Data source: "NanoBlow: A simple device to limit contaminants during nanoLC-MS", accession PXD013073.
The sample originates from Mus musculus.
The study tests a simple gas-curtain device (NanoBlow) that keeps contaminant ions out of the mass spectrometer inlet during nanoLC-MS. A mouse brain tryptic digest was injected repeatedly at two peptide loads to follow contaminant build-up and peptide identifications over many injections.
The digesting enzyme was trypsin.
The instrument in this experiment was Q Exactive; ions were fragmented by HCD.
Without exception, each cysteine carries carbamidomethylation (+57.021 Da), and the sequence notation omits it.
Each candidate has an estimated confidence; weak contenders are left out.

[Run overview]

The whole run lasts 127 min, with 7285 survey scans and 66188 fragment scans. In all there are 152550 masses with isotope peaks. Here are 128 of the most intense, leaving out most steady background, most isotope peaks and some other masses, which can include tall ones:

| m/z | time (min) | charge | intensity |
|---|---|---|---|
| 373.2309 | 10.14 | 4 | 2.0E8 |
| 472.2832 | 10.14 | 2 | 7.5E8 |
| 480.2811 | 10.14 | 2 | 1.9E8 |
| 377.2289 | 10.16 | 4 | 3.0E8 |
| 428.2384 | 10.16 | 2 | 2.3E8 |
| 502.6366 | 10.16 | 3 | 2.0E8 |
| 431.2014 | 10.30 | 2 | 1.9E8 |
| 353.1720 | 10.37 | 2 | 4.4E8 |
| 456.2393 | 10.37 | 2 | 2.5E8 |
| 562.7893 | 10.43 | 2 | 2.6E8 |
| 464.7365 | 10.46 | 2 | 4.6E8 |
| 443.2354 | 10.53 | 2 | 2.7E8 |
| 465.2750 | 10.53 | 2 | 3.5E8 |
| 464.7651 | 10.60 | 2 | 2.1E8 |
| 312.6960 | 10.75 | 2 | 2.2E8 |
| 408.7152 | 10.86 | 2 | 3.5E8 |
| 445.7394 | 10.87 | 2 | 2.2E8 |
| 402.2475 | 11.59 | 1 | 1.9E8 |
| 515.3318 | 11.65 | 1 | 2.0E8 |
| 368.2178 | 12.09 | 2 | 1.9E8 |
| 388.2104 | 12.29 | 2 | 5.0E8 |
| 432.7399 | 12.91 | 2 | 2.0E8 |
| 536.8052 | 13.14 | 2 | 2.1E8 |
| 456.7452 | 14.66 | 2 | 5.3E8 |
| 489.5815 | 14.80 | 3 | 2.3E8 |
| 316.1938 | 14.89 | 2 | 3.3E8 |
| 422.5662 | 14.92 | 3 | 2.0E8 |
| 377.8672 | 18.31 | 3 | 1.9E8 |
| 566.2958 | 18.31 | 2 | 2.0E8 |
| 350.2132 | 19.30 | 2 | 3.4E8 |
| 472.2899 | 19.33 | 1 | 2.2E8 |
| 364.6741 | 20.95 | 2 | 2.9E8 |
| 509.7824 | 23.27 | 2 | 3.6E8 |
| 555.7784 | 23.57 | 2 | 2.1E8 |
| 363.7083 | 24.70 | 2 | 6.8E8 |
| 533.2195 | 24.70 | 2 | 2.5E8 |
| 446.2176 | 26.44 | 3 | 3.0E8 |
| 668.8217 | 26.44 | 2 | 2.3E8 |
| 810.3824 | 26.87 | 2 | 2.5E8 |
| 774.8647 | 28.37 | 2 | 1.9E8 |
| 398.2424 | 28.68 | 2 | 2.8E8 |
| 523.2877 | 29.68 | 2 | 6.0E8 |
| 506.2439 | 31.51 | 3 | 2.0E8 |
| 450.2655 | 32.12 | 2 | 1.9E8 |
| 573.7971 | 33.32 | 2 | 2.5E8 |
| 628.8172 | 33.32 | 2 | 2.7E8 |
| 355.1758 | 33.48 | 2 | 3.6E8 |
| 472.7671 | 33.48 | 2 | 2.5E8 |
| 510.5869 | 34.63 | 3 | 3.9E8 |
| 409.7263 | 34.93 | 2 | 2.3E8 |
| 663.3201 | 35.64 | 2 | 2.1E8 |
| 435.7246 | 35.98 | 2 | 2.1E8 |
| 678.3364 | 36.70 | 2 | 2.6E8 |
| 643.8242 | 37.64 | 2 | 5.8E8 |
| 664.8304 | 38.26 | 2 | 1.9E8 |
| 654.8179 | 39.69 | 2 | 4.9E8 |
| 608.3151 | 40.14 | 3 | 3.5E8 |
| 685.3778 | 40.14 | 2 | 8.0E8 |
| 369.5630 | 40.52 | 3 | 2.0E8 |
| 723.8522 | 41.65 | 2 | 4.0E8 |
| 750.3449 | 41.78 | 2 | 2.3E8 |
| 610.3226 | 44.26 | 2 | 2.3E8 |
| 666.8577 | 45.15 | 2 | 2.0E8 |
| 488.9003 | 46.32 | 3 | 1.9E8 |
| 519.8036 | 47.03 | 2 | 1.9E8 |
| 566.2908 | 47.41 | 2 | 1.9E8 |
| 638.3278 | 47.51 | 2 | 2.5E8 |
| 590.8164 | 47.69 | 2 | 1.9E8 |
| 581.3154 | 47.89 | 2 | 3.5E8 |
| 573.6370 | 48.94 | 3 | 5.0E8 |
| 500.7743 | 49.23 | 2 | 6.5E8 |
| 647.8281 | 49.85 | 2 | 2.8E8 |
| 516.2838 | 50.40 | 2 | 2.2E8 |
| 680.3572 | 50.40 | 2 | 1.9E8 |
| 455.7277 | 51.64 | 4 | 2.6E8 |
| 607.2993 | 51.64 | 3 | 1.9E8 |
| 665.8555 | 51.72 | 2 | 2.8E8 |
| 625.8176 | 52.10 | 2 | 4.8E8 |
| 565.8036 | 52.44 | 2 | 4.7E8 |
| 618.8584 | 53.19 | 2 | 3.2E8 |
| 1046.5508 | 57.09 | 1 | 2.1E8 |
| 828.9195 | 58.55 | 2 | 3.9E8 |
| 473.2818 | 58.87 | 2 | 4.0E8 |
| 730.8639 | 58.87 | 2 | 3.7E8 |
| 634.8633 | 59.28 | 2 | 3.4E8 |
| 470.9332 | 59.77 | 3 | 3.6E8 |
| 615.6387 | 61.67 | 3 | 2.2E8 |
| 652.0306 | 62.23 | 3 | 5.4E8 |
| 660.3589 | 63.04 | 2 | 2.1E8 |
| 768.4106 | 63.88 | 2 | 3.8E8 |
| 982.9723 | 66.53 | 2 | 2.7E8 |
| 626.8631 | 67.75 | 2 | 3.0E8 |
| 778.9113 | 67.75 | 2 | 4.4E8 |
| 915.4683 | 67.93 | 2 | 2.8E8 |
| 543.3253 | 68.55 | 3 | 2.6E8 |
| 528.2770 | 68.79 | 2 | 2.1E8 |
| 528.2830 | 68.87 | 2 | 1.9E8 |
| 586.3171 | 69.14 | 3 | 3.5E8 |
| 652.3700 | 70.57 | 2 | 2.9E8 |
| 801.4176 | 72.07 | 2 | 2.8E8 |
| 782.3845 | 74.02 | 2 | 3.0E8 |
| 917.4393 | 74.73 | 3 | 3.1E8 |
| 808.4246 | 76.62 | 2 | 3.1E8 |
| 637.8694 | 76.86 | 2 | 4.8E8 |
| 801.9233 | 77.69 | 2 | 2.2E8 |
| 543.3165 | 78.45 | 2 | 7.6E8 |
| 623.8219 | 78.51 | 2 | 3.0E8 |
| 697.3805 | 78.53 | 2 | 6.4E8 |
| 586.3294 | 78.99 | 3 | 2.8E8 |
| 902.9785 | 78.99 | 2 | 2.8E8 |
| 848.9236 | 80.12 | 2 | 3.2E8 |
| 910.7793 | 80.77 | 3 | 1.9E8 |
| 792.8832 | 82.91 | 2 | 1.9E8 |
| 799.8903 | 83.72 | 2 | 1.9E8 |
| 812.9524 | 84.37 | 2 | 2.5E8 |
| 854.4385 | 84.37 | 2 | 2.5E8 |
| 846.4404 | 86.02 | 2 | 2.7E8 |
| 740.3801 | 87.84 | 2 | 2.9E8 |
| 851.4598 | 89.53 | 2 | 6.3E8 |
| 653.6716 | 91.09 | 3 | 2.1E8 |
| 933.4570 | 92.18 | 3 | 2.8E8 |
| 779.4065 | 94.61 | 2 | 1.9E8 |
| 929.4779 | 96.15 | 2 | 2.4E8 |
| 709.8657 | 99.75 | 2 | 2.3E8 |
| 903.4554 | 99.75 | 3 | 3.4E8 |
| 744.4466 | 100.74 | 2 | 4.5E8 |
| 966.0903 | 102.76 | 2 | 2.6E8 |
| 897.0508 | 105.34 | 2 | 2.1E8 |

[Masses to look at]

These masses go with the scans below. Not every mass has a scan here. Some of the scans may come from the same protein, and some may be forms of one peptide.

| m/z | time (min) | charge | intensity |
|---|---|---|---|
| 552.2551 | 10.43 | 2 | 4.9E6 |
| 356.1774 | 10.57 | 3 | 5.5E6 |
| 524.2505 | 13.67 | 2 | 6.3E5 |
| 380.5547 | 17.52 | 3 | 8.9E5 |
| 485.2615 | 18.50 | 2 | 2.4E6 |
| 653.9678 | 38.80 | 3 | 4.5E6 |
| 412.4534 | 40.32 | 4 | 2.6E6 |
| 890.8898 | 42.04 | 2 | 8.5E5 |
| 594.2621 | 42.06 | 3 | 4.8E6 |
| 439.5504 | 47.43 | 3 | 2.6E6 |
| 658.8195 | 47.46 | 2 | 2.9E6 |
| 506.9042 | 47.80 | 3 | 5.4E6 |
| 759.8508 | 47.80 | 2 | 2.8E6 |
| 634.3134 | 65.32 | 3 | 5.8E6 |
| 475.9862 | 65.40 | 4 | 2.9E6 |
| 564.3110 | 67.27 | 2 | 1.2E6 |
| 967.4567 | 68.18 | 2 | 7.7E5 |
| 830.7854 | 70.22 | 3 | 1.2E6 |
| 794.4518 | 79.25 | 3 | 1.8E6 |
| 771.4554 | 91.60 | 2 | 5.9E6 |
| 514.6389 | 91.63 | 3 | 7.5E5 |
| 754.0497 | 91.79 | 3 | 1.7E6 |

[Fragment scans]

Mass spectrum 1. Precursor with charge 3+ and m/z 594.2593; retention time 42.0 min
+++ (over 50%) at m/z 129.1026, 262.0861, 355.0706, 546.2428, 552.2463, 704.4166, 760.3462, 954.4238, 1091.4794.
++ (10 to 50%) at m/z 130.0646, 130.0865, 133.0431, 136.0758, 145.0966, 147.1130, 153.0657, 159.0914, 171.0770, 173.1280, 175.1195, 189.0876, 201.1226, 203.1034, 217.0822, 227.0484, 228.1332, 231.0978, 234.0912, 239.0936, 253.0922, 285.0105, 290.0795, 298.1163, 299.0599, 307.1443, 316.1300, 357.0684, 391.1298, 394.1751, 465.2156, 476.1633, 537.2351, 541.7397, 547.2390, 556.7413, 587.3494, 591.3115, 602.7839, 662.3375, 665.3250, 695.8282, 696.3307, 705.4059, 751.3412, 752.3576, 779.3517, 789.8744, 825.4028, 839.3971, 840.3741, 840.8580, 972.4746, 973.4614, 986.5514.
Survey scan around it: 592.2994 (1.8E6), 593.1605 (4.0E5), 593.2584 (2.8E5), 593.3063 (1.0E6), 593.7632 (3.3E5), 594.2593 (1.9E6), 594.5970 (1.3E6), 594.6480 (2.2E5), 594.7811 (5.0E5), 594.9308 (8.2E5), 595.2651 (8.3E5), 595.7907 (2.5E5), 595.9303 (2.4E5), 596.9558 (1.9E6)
Fragment ions:
m/z 147.11: y1+
m/z 307.14: y2+
m/z 394.18: y3+
m/z 465.22: y4+
m/z 552.25: y5+
m/z 665.33: y6+
m/z 752.36: y7+
m/z 839.40: y8+
m/z 954.42: y9+
m/z 1091.48: y10+
m/z 546.24: y10++
m/z 602.78: y11++
m/z 695.83: y12++
m/z 760.35: y13++
m/z 840.37: y14++
m/z 262.09: b2+
m/z 391.13: b3+
m/z 129.10: y1-H2O+
m/z 130.09: y1-NH3+
m/z 537.24: y10-H2O++
m/z 751.34: y13-H2O++
m/z 234.09: a2+
m/z 173.13: int. SL-CO
m/z 201.12: int. SL
m/z 253.09: int. HD
m/z 290.08: int. CE
m/z 316.13: int. EW
m/z 476.16: int. CEW
m/z 133.04: C(cam) immonium
m/z 159.09: W immonium
m/z 696.33: y12++ iso1
Hits:
  TCEWIHDSSLSASCK: 99%
From: Prosaposin (Psap, Q61207)

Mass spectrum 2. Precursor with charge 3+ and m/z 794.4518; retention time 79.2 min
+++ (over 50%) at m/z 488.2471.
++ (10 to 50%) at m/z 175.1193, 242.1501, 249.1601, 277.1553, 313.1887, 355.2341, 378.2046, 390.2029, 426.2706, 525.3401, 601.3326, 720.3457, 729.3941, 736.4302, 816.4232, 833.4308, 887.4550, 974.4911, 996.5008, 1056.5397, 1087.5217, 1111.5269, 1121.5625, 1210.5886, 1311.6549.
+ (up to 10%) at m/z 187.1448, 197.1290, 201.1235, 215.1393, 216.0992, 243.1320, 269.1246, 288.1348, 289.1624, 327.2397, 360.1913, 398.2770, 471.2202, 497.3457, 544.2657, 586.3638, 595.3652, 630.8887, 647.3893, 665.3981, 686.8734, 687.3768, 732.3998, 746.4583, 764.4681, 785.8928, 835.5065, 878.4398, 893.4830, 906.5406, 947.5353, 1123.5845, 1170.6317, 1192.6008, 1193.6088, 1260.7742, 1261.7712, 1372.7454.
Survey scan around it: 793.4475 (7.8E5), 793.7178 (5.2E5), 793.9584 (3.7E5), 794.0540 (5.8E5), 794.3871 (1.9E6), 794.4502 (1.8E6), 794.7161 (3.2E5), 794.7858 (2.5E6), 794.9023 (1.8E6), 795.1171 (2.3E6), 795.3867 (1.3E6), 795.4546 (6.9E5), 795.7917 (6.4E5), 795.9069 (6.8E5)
Fragment ions:
m/z 175.12: y1+
m/z 488.25: y4+
m/z 601.33: y5+
m/z 729.39: y6+
m/z 816.42: y7+
m/z 887.46: y8+
m/z 974.49: y9+
m/z 1121.56: y10+
m/z 1192.60: y11+
m/z 242.15: b3+
m/z 355.23: b4+
m/z 426.27: b5+
m/z 525.34: b6+
m/z 595.37: b13++
m/z 1260.77: b14+
m/z 630.89: b14++
m/z 947.54: b20++
m/z 471.22: y4-NH3+
m/z 586.36: b13-H2O++
m/z 327.24: a4+
m/z 398.28: a5+
m/z 497.35: a6+
m/z 216.10: int. SQ
m/z 1193.61: y11+ iso1
m/z 1261.77: b14+ iso1
Hits:
  GALLAVKPLGPTAAFSASQIPSER: 99%
From: Phosphatidylinositol 4-phosphate 5-kinase type-1 gamma (Pip5k1c, O70161)
Another precursor seems to contribute: LYTVDYLSNMVGGR/2 at m/z 794.40, with b2+ 277.16, y3+ 289.16, b3+ 378.20, y7+ 720.35, y8+ 833.43, y9+ 996.50, y10+ 1111.53, y11+ 1210.59

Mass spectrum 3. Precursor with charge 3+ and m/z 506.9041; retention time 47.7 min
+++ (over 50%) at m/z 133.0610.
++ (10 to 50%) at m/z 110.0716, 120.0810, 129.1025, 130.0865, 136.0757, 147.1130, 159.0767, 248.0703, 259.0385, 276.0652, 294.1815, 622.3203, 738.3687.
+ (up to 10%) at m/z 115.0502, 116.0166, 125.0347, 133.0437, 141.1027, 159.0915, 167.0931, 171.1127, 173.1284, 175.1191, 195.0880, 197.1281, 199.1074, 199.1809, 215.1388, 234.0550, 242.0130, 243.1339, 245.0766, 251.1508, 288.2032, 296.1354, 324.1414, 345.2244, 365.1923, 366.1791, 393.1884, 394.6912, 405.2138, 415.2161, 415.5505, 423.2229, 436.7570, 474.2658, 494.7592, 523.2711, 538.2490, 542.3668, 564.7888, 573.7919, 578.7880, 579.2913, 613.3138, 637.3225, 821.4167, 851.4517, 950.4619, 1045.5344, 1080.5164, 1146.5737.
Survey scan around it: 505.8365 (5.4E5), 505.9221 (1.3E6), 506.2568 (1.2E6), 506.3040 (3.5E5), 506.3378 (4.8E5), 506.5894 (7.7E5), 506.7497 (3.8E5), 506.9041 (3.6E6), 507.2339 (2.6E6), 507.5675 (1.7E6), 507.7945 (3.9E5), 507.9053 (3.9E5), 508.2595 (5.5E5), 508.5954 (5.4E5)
Fragment ions:
m/z 147.11: y1+
m/z 294.18: y2+
m/z 423.22: y3+
m/z 538.25: y4+
m/z 637.32: y5+
m/z 738.37: y6+
m/z 851.45: y7+
m/z 494.76: y8++
m/z 1045.53: y9+
m/z 523.27: y9++
m/z 1146.57: y10+
m/z 573.79: y10++
m/z 622.32: y11++
m/z 415.22: y11+++
m/z 276.07: b2+
m/z 129.10: y1-H2O+
m/z 130.09: y1-NH3+
m/z 405.21: y3-H2O+
m/z 564.79: y10-H2O++
m/z 613.31: y11-H2O++
m/z 248.07: a2+
m/z 159.08: int. TG
m/z 167.09: int. GH-CO
m/z 171.11: int. PT-CO
m/z 195.09: int. GH
m/z 197.13: int. LT-H2O
m/z 199.11: int. PT
m/z 215.14: int. LT
m/z 245.08: int. DE
m/z 251.15: int. HL
m/z 296.14: int. TGH
m/z 393.19: int. PTGH
m/z 110.07: H immonium
m/z 120.08: F immonium
m/z 133.04: C(cam) immonium
m/z 415.55: y11+++ iso1
Hits:
  DCPTGHLTVDEFK: 99%
From: Hippocalcin-like protein 1 (Hpcal1, P62748)

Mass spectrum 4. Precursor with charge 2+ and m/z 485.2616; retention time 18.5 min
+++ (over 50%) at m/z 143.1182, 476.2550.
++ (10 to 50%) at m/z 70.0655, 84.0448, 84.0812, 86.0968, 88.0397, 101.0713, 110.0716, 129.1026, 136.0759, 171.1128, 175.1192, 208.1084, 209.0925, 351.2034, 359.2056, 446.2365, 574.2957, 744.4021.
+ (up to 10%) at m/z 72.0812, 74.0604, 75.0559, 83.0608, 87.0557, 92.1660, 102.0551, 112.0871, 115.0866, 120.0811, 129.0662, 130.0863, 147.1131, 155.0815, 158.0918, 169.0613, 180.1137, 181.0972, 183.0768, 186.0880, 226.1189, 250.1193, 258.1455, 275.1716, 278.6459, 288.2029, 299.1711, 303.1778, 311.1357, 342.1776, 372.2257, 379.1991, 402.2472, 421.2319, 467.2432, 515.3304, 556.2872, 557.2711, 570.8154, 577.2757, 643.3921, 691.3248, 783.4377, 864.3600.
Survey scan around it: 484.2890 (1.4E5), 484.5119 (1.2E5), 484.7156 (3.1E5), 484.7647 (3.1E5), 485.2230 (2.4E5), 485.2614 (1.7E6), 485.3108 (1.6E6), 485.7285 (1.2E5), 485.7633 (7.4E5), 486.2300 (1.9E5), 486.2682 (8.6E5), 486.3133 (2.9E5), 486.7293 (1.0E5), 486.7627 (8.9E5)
Fragment ions:
m/z 175.12: y1+
m/z 359.21: y3+
m/z 446.24: y4+
m/z 574.30: y5+
m/z 744.40: y7+
m/z 421.23: y8++
m/z 226.12: b2+
m/z 158.09: y1-NH3+
m/z 342.18: y3-NH3+
m/z 556.29: y5-H2O+
m/z 557.27: y5-NH3+
m/z 278.65: y5-H2O++
m/z 208.11: b2-H2O+
m/z 209.09: b2-NH3+
m/z 379.20: b4-NH3+
m/z 101.07: a1+
m/z 476.26: p-H2O++
m/z 143.12: int. GI-CO
m/z 155.08: int. PG
m/z 171.11: int. GI
m/z 299.17: int. GIQ
m/z 70.07: P immonium
m/z 84.04: Q-NH3 immonium
m/z 86.10: L/I immonium
m/z 112.09: R-NH3 immonium
Hits:
  QPGIQSPSR: 99%
From: Microtubule-associated protein 1B (Map1b, P14873)

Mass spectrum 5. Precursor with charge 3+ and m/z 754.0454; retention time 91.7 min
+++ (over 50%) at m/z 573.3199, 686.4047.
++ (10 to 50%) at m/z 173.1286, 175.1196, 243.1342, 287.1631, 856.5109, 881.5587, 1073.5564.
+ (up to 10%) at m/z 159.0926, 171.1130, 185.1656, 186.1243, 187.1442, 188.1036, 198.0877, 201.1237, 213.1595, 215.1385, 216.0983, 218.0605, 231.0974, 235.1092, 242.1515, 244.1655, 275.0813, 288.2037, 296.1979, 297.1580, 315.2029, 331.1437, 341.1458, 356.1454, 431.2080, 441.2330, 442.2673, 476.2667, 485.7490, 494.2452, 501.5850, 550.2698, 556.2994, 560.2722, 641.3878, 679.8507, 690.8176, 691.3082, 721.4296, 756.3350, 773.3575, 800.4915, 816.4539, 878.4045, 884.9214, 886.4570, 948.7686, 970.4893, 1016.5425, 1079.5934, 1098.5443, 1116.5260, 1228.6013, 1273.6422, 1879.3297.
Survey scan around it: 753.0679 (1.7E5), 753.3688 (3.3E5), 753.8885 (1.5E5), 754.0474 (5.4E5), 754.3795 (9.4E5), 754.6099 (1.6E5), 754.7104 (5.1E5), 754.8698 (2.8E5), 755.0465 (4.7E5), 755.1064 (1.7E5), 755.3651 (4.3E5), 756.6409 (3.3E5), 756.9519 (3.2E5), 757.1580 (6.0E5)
Fragment ions:
m/z 175.12: y1+
m/z 288.20: y2+
m/z 476.27: y4+
m/z 573.32: y5+
m/z 287.16: y5++
m/z 686.40: y6+
m/z 856.51: y8+
m/z 1016.54: y9+
m/z 1073.56: y10+
m/z 1273.64: y12+
m/z 201.12: b2+
m/z 442.27: b4+
m/z 773.36: b7+
m/z 296.20: b3-H2O+
m/z 756.34: b7-NH3+
m/z 173.13: a2+
m/z 171.11: int. GL
m/z 187.14: int. LT-CO
m/z 215.14: int. LT
m/z 218.06: int. CG
m/z 231.10: int. TE
m/z 242.15: int. LQ
m/z 275.08: int. NC
m/z 331.14: int. CGL
Hits:
  LSLQNCGLTEAGCGILPGMLR: 99%
From: Ribonuclease inhibitor (Rnh1, Q91VI7)

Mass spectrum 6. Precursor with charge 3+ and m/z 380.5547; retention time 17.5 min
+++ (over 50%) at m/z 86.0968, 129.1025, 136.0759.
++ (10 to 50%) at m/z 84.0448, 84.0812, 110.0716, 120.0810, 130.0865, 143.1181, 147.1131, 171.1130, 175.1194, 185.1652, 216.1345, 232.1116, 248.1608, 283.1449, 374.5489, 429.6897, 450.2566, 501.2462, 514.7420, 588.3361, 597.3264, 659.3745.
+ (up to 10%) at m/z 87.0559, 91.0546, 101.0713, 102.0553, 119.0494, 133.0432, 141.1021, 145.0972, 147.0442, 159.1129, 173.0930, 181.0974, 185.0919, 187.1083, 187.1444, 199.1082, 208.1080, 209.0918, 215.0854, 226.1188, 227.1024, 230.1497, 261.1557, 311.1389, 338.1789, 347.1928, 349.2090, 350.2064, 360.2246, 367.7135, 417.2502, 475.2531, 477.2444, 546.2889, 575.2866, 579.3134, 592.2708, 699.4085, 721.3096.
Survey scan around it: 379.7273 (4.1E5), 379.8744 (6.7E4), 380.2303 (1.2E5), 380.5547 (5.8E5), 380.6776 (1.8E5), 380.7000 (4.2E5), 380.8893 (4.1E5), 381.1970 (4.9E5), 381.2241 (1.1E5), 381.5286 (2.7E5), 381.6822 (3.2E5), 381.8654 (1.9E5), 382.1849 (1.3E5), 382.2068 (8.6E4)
Fragment ions:
m/z 147.11: y1+
m/z 261.16: y2+
m/z 360.22: y3+
m/z 699.41: y6+
m/z 350.21: y6++
m/z 226.12: b2+
m/z 129.10: y1-H2O+
m/z 130.09: y1-NH3+
m/z 208.11: b2-H2O+
m/z 209.09: b2-NH3+
m/z 101.07: a1+
m/z 374.55: p-H2O+++
m/z 84.04: E-H2O immonium
m/z 84.08: K-NH3 immonium
m/z 86.10: L/I immonium
m/z 87.06: N immonium
m/z 102.06: E immonium
Hits:
  QPSKPEIVNK: 99%
From: CD166 antigen (Alcam, Q61490)

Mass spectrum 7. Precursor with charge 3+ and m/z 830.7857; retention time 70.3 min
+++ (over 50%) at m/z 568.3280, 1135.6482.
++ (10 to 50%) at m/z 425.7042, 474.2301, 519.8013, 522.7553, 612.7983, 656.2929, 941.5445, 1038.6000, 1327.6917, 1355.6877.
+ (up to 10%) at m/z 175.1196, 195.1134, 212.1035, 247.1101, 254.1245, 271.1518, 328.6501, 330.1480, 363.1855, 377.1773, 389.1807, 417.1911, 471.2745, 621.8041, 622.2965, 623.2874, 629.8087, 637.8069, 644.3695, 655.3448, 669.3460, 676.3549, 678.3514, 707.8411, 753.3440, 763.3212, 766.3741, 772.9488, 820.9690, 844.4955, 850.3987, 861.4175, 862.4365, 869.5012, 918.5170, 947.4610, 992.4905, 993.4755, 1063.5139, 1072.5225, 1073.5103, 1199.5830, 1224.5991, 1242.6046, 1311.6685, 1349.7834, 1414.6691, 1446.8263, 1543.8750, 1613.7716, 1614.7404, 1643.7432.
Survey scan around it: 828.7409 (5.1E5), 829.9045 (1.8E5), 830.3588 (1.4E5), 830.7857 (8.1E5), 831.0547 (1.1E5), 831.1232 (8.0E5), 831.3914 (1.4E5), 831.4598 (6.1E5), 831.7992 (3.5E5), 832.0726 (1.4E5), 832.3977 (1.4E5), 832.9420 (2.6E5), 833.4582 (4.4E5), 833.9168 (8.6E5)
Fragment ions:
m/z 175.12: y1+
m/z 644.37: y6+
m/z 844.50: y8+
m/z 941.54: y9+
m/z 471.27: y9++
m/z 1038.60: y10+
m/z 519.80: y10++
m/z 1135.65: y11+
m/z 568.33: y11++
m/z 1349.78: y13+
m/z 1446.83: y14+
m/z 1543.88: y15+
m/z 820.97: y16++
m/z 869.50: y17++
m/z 271.15: b2+
m/z 656.29: b5+
m/z 328.65: b5++
m/z 753.34: b6+
m/z 377.18: b6++
m/z 850.40: b7+
m/z 425.70: b7++
m/z 947.46: b8+
m/z 474.23: b8++
m/z 522.76: b9++
m/z 1242.60: b11+
m/z 621.80: b11++
m/z 1355.69: b12+
m/z 678.35: b12++
m/z 254.12: b2-NH3+
m/z 417.19: b7-NH3++
m/z 1224.60: b11-H2O+
m/z 612.80: b11-H2O++
m/z 669.35: b12-H2O++
m/z 1327.69: a12+
m/z 195.11: int. PP
Hits:
  NRPCQPPPPPTLPPPSLATPLSR: 99%
From: F-box/LRR-repeat protein 16 (Fbxl16, A2RT62)

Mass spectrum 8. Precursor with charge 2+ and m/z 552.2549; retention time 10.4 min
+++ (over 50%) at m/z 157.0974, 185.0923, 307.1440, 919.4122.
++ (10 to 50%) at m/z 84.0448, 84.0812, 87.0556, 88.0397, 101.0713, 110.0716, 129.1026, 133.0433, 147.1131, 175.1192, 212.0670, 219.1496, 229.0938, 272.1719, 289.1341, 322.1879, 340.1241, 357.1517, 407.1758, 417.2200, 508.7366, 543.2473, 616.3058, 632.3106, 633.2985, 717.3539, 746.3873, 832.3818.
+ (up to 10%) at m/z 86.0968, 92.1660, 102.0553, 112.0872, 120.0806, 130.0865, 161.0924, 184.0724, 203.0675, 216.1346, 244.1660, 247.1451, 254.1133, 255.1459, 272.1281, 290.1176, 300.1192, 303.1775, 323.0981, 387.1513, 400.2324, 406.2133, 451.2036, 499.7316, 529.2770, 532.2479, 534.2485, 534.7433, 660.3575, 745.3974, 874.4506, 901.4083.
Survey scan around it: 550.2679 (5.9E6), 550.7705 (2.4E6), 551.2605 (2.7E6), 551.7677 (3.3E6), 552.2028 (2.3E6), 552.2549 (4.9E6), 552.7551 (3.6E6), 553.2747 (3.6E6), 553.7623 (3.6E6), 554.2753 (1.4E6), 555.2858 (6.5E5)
Fragment ions:
m/z 175.12: y1+
m/z 272.17: y2+
m/z 400.23: y3+
m/z 529.28: y4+
m/z 616.31: y5+
m/z 717.35: y6+
m/z 832.38: y7+
m/z 919.41: y8+
m/z 508.74: y9++
m/z 185.09: b2+
m/z 272.13: b3+
m/z 387.15: b4+
m/z 255.15: y2-NH3+
m/z 901.41: y8-H2O+
m/z 451.20: y8-H2O++
m/z 499.73: y9-H2O++
m/z 254.11: b3-H2O+
m/z 157.10: a2+
m/z 543.25: p-H2O++
m/z 203.07: int. SD
m/z 300.12: int. PSD
m/z 84.04: E-H2O immonium
m/z 88.04: D immonium
m/z 101.07: Q immonium
m/z 102.06: E immonium
m/z 112.09: R-NH3 immonium
Hits:
  SPSDTSEQPR: 99%
From: Phosphatidylinositol 4-phosphate 5-kinase type-1 gamma (Pip5k1c, O70161)

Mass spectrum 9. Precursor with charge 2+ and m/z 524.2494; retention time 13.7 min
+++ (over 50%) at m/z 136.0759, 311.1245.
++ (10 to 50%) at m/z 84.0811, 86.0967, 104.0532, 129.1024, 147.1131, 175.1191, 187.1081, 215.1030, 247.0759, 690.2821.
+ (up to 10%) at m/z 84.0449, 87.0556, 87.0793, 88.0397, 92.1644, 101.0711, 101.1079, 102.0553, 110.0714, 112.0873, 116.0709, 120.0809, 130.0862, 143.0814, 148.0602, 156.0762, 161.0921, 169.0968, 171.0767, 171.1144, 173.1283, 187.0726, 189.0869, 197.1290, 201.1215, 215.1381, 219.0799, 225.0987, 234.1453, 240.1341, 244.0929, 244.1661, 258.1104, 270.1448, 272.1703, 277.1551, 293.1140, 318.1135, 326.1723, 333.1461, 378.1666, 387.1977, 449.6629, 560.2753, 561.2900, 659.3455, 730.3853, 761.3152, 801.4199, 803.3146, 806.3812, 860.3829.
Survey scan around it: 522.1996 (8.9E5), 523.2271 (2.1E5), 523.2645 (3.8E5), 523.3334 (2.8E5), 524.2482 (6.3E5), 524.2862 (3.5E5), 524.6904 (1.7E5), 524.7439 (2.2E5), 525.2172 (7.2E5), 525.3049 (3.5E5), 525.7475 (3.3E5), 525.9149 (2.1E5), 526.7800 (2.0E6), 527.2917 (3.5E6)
Fragment ions:
m/z 147.11: y1+
m/z 560.28: y5+
m/z 659.35: y6+
m/z 730.39: y7+
m/z 801.42: y8+
m/z 247.08: b2+
m/z 318.11: b3+
m/z 129.10: y1-H2O+
m/z 130.09: y1-NH3+
m/z 219.08: a2+
m/z 84.04: Q-NH3 immonium
m/z 84.08: K-NH3 immonium
m/z 87.06: N immonium
m/z 88.04: D immonium
m/z 101.07: Q immonium
m/z 101.11: K immonium
m/z 104.05: M immonium
Hits:
  MDAAVGNQNK: 90%
From: [F-actin]-monooxygenase MICAL3 (Mical3, Q8CJ19)

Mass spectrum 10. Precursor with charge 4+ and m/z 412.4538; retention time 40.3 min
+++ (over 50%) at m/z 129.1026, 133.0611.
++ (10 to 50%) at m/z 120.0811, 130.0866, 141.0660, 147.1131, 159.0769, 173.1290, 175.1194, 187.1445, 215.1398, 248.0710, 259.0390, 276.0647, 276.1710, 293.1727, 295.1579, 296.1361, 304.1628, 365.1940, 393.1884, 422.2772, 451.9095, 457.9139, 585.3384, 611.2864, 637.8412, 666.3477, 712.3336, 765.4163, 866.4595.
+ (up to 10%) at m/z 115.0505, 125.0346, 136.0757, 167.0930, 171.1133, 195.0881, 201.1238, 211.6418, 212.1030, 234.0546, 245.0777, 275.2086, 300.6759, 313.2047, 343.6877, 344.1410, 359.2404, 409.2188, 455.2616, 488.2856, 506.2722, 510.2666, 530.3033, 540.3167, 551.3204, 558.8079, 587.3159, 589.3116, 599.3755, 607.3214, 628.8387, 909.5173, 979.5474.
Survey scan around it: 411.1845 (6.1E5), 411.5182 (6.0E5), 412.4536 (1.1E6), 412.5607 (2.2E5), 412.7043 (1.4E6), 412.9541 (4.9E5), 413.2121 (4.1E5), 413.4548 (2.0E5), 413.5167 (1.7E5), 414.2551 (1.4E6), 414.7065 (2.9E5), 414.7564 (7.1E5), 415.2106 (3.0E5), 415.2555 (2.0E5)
Relative to scan 3, the neutral mass is about 128.10 Da heavier. The peaks in common include scan 3's b2+ and y1+. Moved by the same mass: scan 3's y2+ to 422.28 (y3+ here), y3+ to 551.32 (y4+ here), y4+ to 666.35 (y5+ here), y5+ to 765.42 (y6+ here), y6+ to 866.46 (y7+ here).
Fragment ions:
m/z 147.11: y1+
m/z 275.21: y2+
m/z 422.28: y3+
m/z 211.64: y3++
m/z 551.32: y4+
m/z 666.35: y5+
m/z 765.42: y6+
m/z 866.46: y7+
m/z 979.55: y8+
m/z 558.81: y9++
m/z 587.32: y10++
m/z 637.84: y11++
m/z 457.91: y12+++
m/z 343.69: y12++++
m/z 276.06: b2+
m/z 129.10: y1-H2O+
m/z 130.09: y1-NH3+
m/z 628.84: y11-H2O++
m/z 248.07: a2+
m/z 296.14: int. TGH
m/z 393.19: int. PTGH
m/z 409.22: int. TGHL
m/z 506.27: int. PTGHL
m/z 607.32: int. PTGHLT
m/z 120.08: F immonium
Hits:
  DCPTGHLTVDEFKK: 99%
From: Hippocalcin-like protein 1 (Hpcal1, P62748)

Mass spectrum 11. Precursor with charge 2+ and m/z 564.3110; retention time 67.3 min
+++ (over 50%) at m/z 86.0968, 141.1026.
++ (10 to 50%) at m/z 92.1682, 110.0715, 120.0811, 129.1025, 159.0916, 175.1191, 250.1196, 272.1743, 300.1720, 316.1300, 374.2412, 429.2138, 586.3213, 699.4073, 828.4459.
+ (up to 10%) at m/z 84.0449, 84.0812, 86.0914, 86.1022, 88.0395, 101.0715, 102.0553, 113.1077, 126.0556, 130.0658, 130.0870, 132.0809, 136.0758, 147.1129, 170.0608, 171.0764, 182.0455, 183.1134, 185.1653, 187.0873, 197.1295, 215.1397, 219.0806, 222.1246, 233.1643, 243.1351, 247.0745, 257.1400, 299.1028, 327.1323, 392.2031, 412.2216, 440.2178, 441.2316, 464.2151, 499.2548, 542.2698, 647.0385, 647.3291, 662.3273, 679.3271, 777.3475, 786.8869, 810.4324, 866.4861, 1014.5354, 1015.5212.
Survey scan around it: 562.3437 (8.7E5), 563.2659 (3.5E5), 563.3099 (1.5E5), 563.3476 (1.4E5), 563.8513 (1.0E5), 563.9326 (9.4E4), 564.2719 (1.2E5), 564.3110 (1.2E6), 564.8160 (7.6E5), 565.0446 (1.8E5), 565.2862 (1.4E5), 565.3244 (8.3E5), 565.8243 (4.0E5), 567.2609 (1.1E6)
Fragment ions:
m/z 147.11: y1+
m/z 374.24: y4+
m/z 586.32: y6+
m/z 699.41: y7+
m/z 828.45: y8+
m/z 1014.54: y9+
m/z 300.17: b2+
m/z 429.21: b3+
m/z 129.10: y1-H2O+
m/z 130.09: y1-NH3+
m/z 810.43: y8-H2O+
m/z 499.25: y9-NH3++
m/z 272.17: a2+
m/z 215.14: int. EI-CO
m/z 243.14: int. EI
m/z 316.13: int. WE
m/z 327.13: int. PDGG
m/z 440.22: int. PDGGL
m/z 84.04: E-H2O immonium
m/z 84.08: K-NH3 immonium
m/z 86.10: L/I immonium
m/z 88.04: D immonium
m/z 102.06: E immonium
m/z 159.09: W immonium
Hits:
  IWEIPDGGLK: 99%
From: Coronin-2B (Coro2b, Q8BH44)

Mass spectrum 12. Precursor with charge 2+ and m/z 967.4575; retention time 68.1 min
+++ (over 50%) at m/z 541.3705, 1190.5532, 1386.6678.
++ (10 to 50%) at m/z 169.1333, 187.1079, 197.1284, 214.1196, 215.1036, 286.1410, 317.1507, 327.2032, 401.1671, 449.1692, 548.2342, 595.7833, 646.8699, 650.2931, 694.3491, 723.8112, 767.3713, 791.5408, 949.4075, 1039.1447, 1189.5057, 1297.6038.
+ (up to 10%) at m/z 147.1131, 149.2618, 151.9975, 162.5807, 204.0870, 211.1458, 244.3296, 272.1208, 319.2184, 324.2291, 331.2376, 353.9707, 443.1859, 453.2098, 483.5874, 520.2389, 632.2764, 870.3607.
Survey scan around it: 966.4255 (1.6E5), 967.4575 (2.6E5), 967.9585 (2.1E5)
Fragment ions:
m/z 147.11: y1+
m/z 650.29: y6+
m/z 1190.55: y11+
m/z 595.78: y11++
m/z 1386.67: y13+
m/z 767.37: y14++
m/z 215.10: b2+
m/z 286.14: b3+
m/z 401.17: b4+
m/z 548.23: b5+
m/z 632.28: y6-H2O+
m/z 187.11: a2+
m/z 520.24: a5+
m/z 169.13: int. PV-CO
m/z 197.13: int. PV
Hits:
  DVADFPVPTQDVTTADDK: 90%
From: RalBP1-associated Eps domain-containing protein 2 (Reps2, Q80XA6)

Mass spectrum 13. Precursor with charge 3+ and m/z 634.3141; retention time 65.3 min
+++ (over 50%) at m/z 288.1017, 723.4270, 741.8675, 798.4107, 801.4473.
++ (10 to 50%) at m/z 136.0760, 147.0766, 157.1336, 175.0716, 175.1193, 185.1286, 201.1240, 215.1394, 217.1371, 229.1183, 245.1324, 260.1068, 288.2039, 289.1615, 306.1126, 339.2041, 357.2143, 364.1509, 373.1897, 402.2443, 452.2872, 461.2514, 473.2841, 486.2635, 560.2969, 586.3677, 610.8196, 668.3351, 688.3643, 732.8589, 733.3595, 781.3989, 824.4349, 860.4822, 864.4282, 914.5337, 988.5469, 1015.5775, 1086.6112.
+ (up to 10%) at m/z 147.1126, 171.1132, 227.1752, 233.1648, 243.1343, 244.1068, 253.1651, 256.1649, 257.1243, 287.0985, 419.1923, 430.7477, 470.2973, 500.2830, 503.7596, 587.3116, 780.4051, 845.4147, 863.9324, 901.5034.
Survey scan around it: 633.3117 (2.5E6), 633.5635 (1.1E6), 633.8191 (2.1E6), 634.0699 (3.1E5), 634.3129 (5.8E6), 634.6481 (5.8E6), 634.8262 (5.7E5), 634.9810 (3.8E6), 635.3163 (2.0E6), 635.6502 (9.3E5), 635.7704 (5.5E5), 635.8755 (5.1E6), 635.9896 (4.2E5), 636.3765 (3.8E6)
Fragment ions:
m/z 175.12: y1+
m/z 289.16: y2+
m/z 402.24: y3+
m/z 473.28: y4+
m/z 586.37: y5+
m/z 723.43: y6+
m/z 860.48: y7+
m/z 430.75: y7++
m/z 988.55: y8+
m/z 560.30: y9++
m/z 610.82: y10++
m/z 668.34: y11++
m/z 741.87: y12++
m/z 798.41: y13++
m/z 863.93: y14++
m/z 175.07: b2+
m/z 306.11: b3+
m/z 419.19: b4+
m/z 486.26: y8-NH3++
m/z 732.86: y12-H2O++
m/z 733.36: y12-NH3++
m/z 288.10: b3-H2O+
m/z 147.08: a2+
m/z 157.13: int. LA-CO
m/z 185.13: int. LA
m/z 217.14: int. ML-CO
m/z 245.13: int. ML
m/z 260.11: int. MQ
m/z 364.15: int. FDT
Hits:
  SSMLFDTMQHHLALNR: 99%
From: Microtubule-associated protein 1B (Map1b, P14873)

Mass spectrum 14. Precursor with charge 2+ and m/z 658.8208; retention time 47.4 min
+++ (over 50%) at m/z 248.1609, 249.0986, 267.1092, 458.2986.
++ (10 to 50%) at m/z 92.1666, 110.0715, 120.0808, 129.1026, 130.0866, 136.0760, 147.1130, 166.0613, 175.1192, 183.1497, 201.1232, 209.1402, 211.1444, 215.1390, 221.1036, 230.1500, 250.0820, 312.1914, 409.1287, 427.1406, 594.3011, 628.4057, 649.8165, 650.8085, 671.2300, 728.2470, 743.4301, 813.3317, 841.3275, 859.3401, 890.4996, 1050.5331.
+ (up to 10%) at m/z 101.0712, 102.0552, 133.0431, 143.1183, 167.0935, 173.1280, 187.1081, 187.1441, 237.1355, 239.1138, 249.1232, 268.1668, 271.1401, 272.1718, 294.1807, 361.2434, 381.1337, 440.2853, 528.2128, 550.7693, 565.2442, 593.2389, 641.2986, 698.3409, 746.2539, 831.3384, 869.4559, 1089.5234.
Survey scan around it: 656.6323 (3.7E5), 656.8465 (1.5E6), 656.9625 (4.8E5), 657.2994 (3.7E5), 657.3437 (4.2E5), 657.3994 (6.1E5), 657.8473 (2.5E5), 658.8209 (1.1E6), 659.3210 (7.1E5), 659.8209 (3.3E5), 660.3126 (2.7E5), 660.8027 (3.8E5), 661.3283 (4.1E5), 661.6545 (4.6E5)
Fragment ions:
m/z 147.11: y1+
m/z 248.16: y2+
m/z 361.24: y3+
m/z 458.30: y4+
m/z 628.41: y6+
m/z 743.43: y7+
m/z 890.50: y8+
m/z 1050.53: y9+
m/z 594.30: y10++
m/z 267.11: b2+
m/z 427.14: b3+
m/z 746.25: b6+
m/z 859.34: b7+
m/z 129.10: y1-H2O+
m/z 130.09: y1-NH3+
m/z 230.15: y2-H2O+
m/z 440.29: y4-H2O+
m/z 249.10: b2-H2O+
m/z 409.13: b3-H2O+
m/z 671.23: b5-H2O+
m/z 728.25: b6-H2O+
m/z 841.33: b7-H2O+
m/z 102.06: a1+
m/z 239.11: a2+
m/z 649.82: p-H2O++
m/z 183.15: int. IP-CO
m/z 187.14: int. IT-CO
m/z 211.14: int. IP
m/z 215.14: int. IT
m/z 268.17: int. GIP
m/z 294.18: int. PIT-H2O
m/z 312.19: int. PIT
m/z 110.07: H immonium
m/z 120.08: F immonium
m/z 133.04: C(cam) immonium
Hits:
  EHCFDGIPITK: 99%
From: Coronin-2B (Coro2b, Q8BH44)

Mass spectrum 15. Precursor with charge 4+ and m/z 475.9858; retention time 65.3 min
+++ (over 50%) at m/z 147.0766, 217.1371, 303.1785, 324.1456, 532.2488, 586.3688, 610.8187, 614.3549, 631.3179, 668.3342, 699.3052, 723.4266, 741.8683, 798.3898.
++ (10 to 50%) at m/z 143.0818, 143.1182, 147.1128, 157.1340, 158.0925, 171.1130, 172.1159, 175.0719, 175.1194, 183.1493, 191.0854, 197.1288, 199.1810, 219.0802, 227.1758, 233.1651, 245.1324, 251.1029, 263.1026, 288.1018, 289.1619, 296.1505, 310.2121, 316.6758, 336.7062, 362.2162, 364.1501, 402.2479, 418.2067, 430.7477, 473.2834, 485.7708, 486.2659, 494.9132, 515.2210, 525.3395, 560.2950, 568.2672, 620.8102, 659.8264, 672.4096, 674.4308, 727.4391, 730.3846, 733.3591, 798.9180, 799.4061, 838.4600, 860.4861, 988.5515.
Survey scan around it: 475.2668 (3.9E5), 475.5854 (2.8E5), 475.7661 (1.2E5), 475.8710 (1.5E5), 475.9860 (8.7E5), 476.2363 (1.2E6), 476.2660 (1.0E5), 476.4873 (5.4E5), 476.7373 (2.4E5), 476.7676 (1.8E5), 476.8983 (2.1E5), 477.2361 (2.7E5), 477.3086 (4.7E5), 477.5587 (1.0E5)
Same neutral mass as scan 13, in a different charge state and at about the same time. The peaks in common include that scan's y6+, y7+, y7++, y8+, y9++, y10++, y11++ and y12++.
Fragment ions:
m/z 175.12: y1+
m/z 289.16: y2+
m/z 402.25: y3+
m/z 473.28: y4+
m/z 586.37: y5+
m/z 723.43: y6+
m/z 362.22: y6++
m/z 860.49: y7+
m/z 430.75: y7++
m/z 988.55: y8+
m/z 560.30: y9++
m/z 610.82: y10++
m/z 668.33: y11++
m/z 741.87: y12++
m/z 494.91: y12+++
m/z 175.07: b2+
m/z 158.09: y1-NH3+
m/z 486.27: y8-NH3++
m/z 659.83: y11-NH3++
m/z 733.36: y12-NH3++
m/z 288.10: b3-H2O+
m/z 147.08: a2+
m/z 364.15: int. FDT
Hits:
  SSMLFDTMQHHLALNR: 99%
From: Microtubule-associated protein 1B (Map1b, P14873)

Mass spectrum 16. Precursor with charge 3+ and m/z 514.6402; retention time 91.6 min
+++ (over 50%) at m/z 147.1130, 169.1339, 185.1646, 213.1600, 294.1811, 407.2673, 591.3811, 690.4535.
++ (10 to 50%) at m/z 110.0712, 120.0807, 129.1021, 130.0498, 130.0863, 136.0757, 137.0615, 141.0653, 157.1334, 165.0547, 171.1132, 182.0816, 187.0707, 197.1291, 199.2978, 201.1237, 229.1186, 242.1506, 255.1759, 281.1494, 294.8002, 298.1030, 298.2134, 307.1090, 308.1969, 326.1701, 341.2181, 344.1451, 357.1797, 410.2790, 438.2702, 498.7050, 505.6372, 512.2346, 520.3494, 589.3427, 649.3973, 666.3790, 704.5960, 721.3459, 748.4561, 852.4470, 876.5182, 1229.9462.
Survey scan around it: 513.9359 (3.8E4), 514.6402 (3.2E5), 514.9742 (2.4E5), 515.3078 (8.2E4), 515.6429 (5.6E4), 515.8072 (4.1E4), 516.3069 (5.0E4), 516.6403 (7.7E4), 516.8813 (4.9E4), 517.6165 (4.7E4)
Fragment ions:
m/z 147.11: y1+
m/z 294.18: y2+
m/z 407.27: y3+
m/z 520.35: y4+
m/z 591.38: y5+
m/z 690.45: y6+
m/z 876.52: y8+
m/z 213.16: b2+
m/z 341.22: b3+
m/z 438.27: b4+
m/z 666.38: b6+
m/z 852.45: b8+
m/z 129.10: y1-H2O+
m/z 130.09: y1-NH3+
m/z 185.16: a2+
m/z 410.28: a4+
m/z 169.13: int. PV-CO
m/z 171.11: int. VA
m/z 187.07: int. EG
m/z 197.13: int. PV
m/z 201.12: int. VE-CO
m/z 229.12: int. VE
m/z 242.15: int. LQ
m/z 298.21: int. AIL
m/z 326.17: int. PVE
m/z 357.18: int. GEVA
m/z 512.23: int. PVEGE
m/z 120.08: F immonium
Hits:
  VLQPVEGEVAILFK: 99%
From: CD166 antigen (Alcam, Q61490)

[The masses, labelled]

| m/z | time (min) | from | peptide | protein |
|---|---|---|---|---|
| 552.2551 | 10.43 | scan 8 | SPSDTSEQPR | Pip5k1c |
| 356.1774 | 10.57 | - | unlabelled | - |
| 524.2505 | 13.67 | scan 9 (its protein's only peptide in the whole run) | MDAAVGNQNK | Mical3 (rests on one peptide) |
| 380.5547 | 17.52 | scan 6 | QPSKPEIVNK | Alcam |
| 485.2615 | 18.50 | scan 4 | QPGIQSPSR | Map1b |
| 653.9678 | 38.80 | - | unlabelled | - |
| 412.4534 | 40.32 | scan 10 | DCPTGHLTVDEFKK | Hpcal1 |
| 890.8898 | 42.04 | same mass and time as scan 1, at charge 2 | TCEWIHDSSLSASCK | Psap |
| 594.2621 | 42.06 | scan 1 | TCEWIHDSSLSASCK | Psap |
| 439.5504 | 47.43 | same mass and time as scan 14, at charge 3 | EHCFDGIPITK | Coro2b |
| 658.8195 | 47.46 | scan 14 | EHCFDGIPITK | Coro2b |
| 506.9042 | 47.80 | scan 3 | DCPTGHLTVDEFK | Hpcal1 |
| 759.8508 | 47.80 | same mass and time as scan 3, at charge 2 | DCPTGHLTVDEFK | Hpcal1 |
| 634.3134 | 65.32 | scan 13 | SSMLFDTMQHHLALNR | Map1b |
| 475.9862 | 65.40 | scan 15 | SSMLFDTMQHHLALNR | Map1b |
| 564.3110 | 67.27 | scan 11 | IWEIPDGGLK | Coro2b |
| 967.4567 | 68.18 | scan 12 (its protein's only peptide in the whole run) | DVADFPVPTQDVTTADDK | Reps2 (rests on one peptide) |
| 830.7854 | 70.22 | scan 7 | NRPCQPPPPPTLPPPSLATPLSR | Fbxl16 |
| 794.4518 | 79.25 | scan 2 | GALLAVKPLGPTAAFSASQIPSER | Pip5k1c |
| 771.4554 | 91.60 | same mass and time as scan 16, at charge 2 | VLQPVEGEVAILFK | Alcam |
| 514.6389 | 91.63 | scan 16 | VLQPVEGEVAILFK | Alcam |
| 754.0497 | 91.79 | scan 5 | LSLQNCGLTEAGCGILPGMLR | Rnh1 |

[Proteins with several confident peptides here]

- Scans 2 and 8: 2 peptides of Phosphatidylinositol 4-phosphate 5-kinase type-1 gamma (Pip5k1c, O70161). These scans cover residues 460-483 and 538-547 of its 661 residues.
- Scans 3 and 10: 2 peptides of Hippocalcin-like protein 1 (Hpcal1, P62748). These scans cover residues 37-50 of its 193 residues.
- Scans 4, 13 and 15: 2 peptides of Microtubule-associated protein 1B (Map1b, P14873). These scans cover residues 1068-1076 and 1830-1845 of its 2464 residues.
- Scans 6 and 16: 2 peptides of CD166 antigen (Alcam, Q61490). These scans cover residues 133-142 and 176-189 of its 583 residues.
- Scans 11 and 14: 2 peptides of Coronin-2B (Coro2b, Q8BH44). These scans cover residues 28-38 and 114-123 of its 480 residues.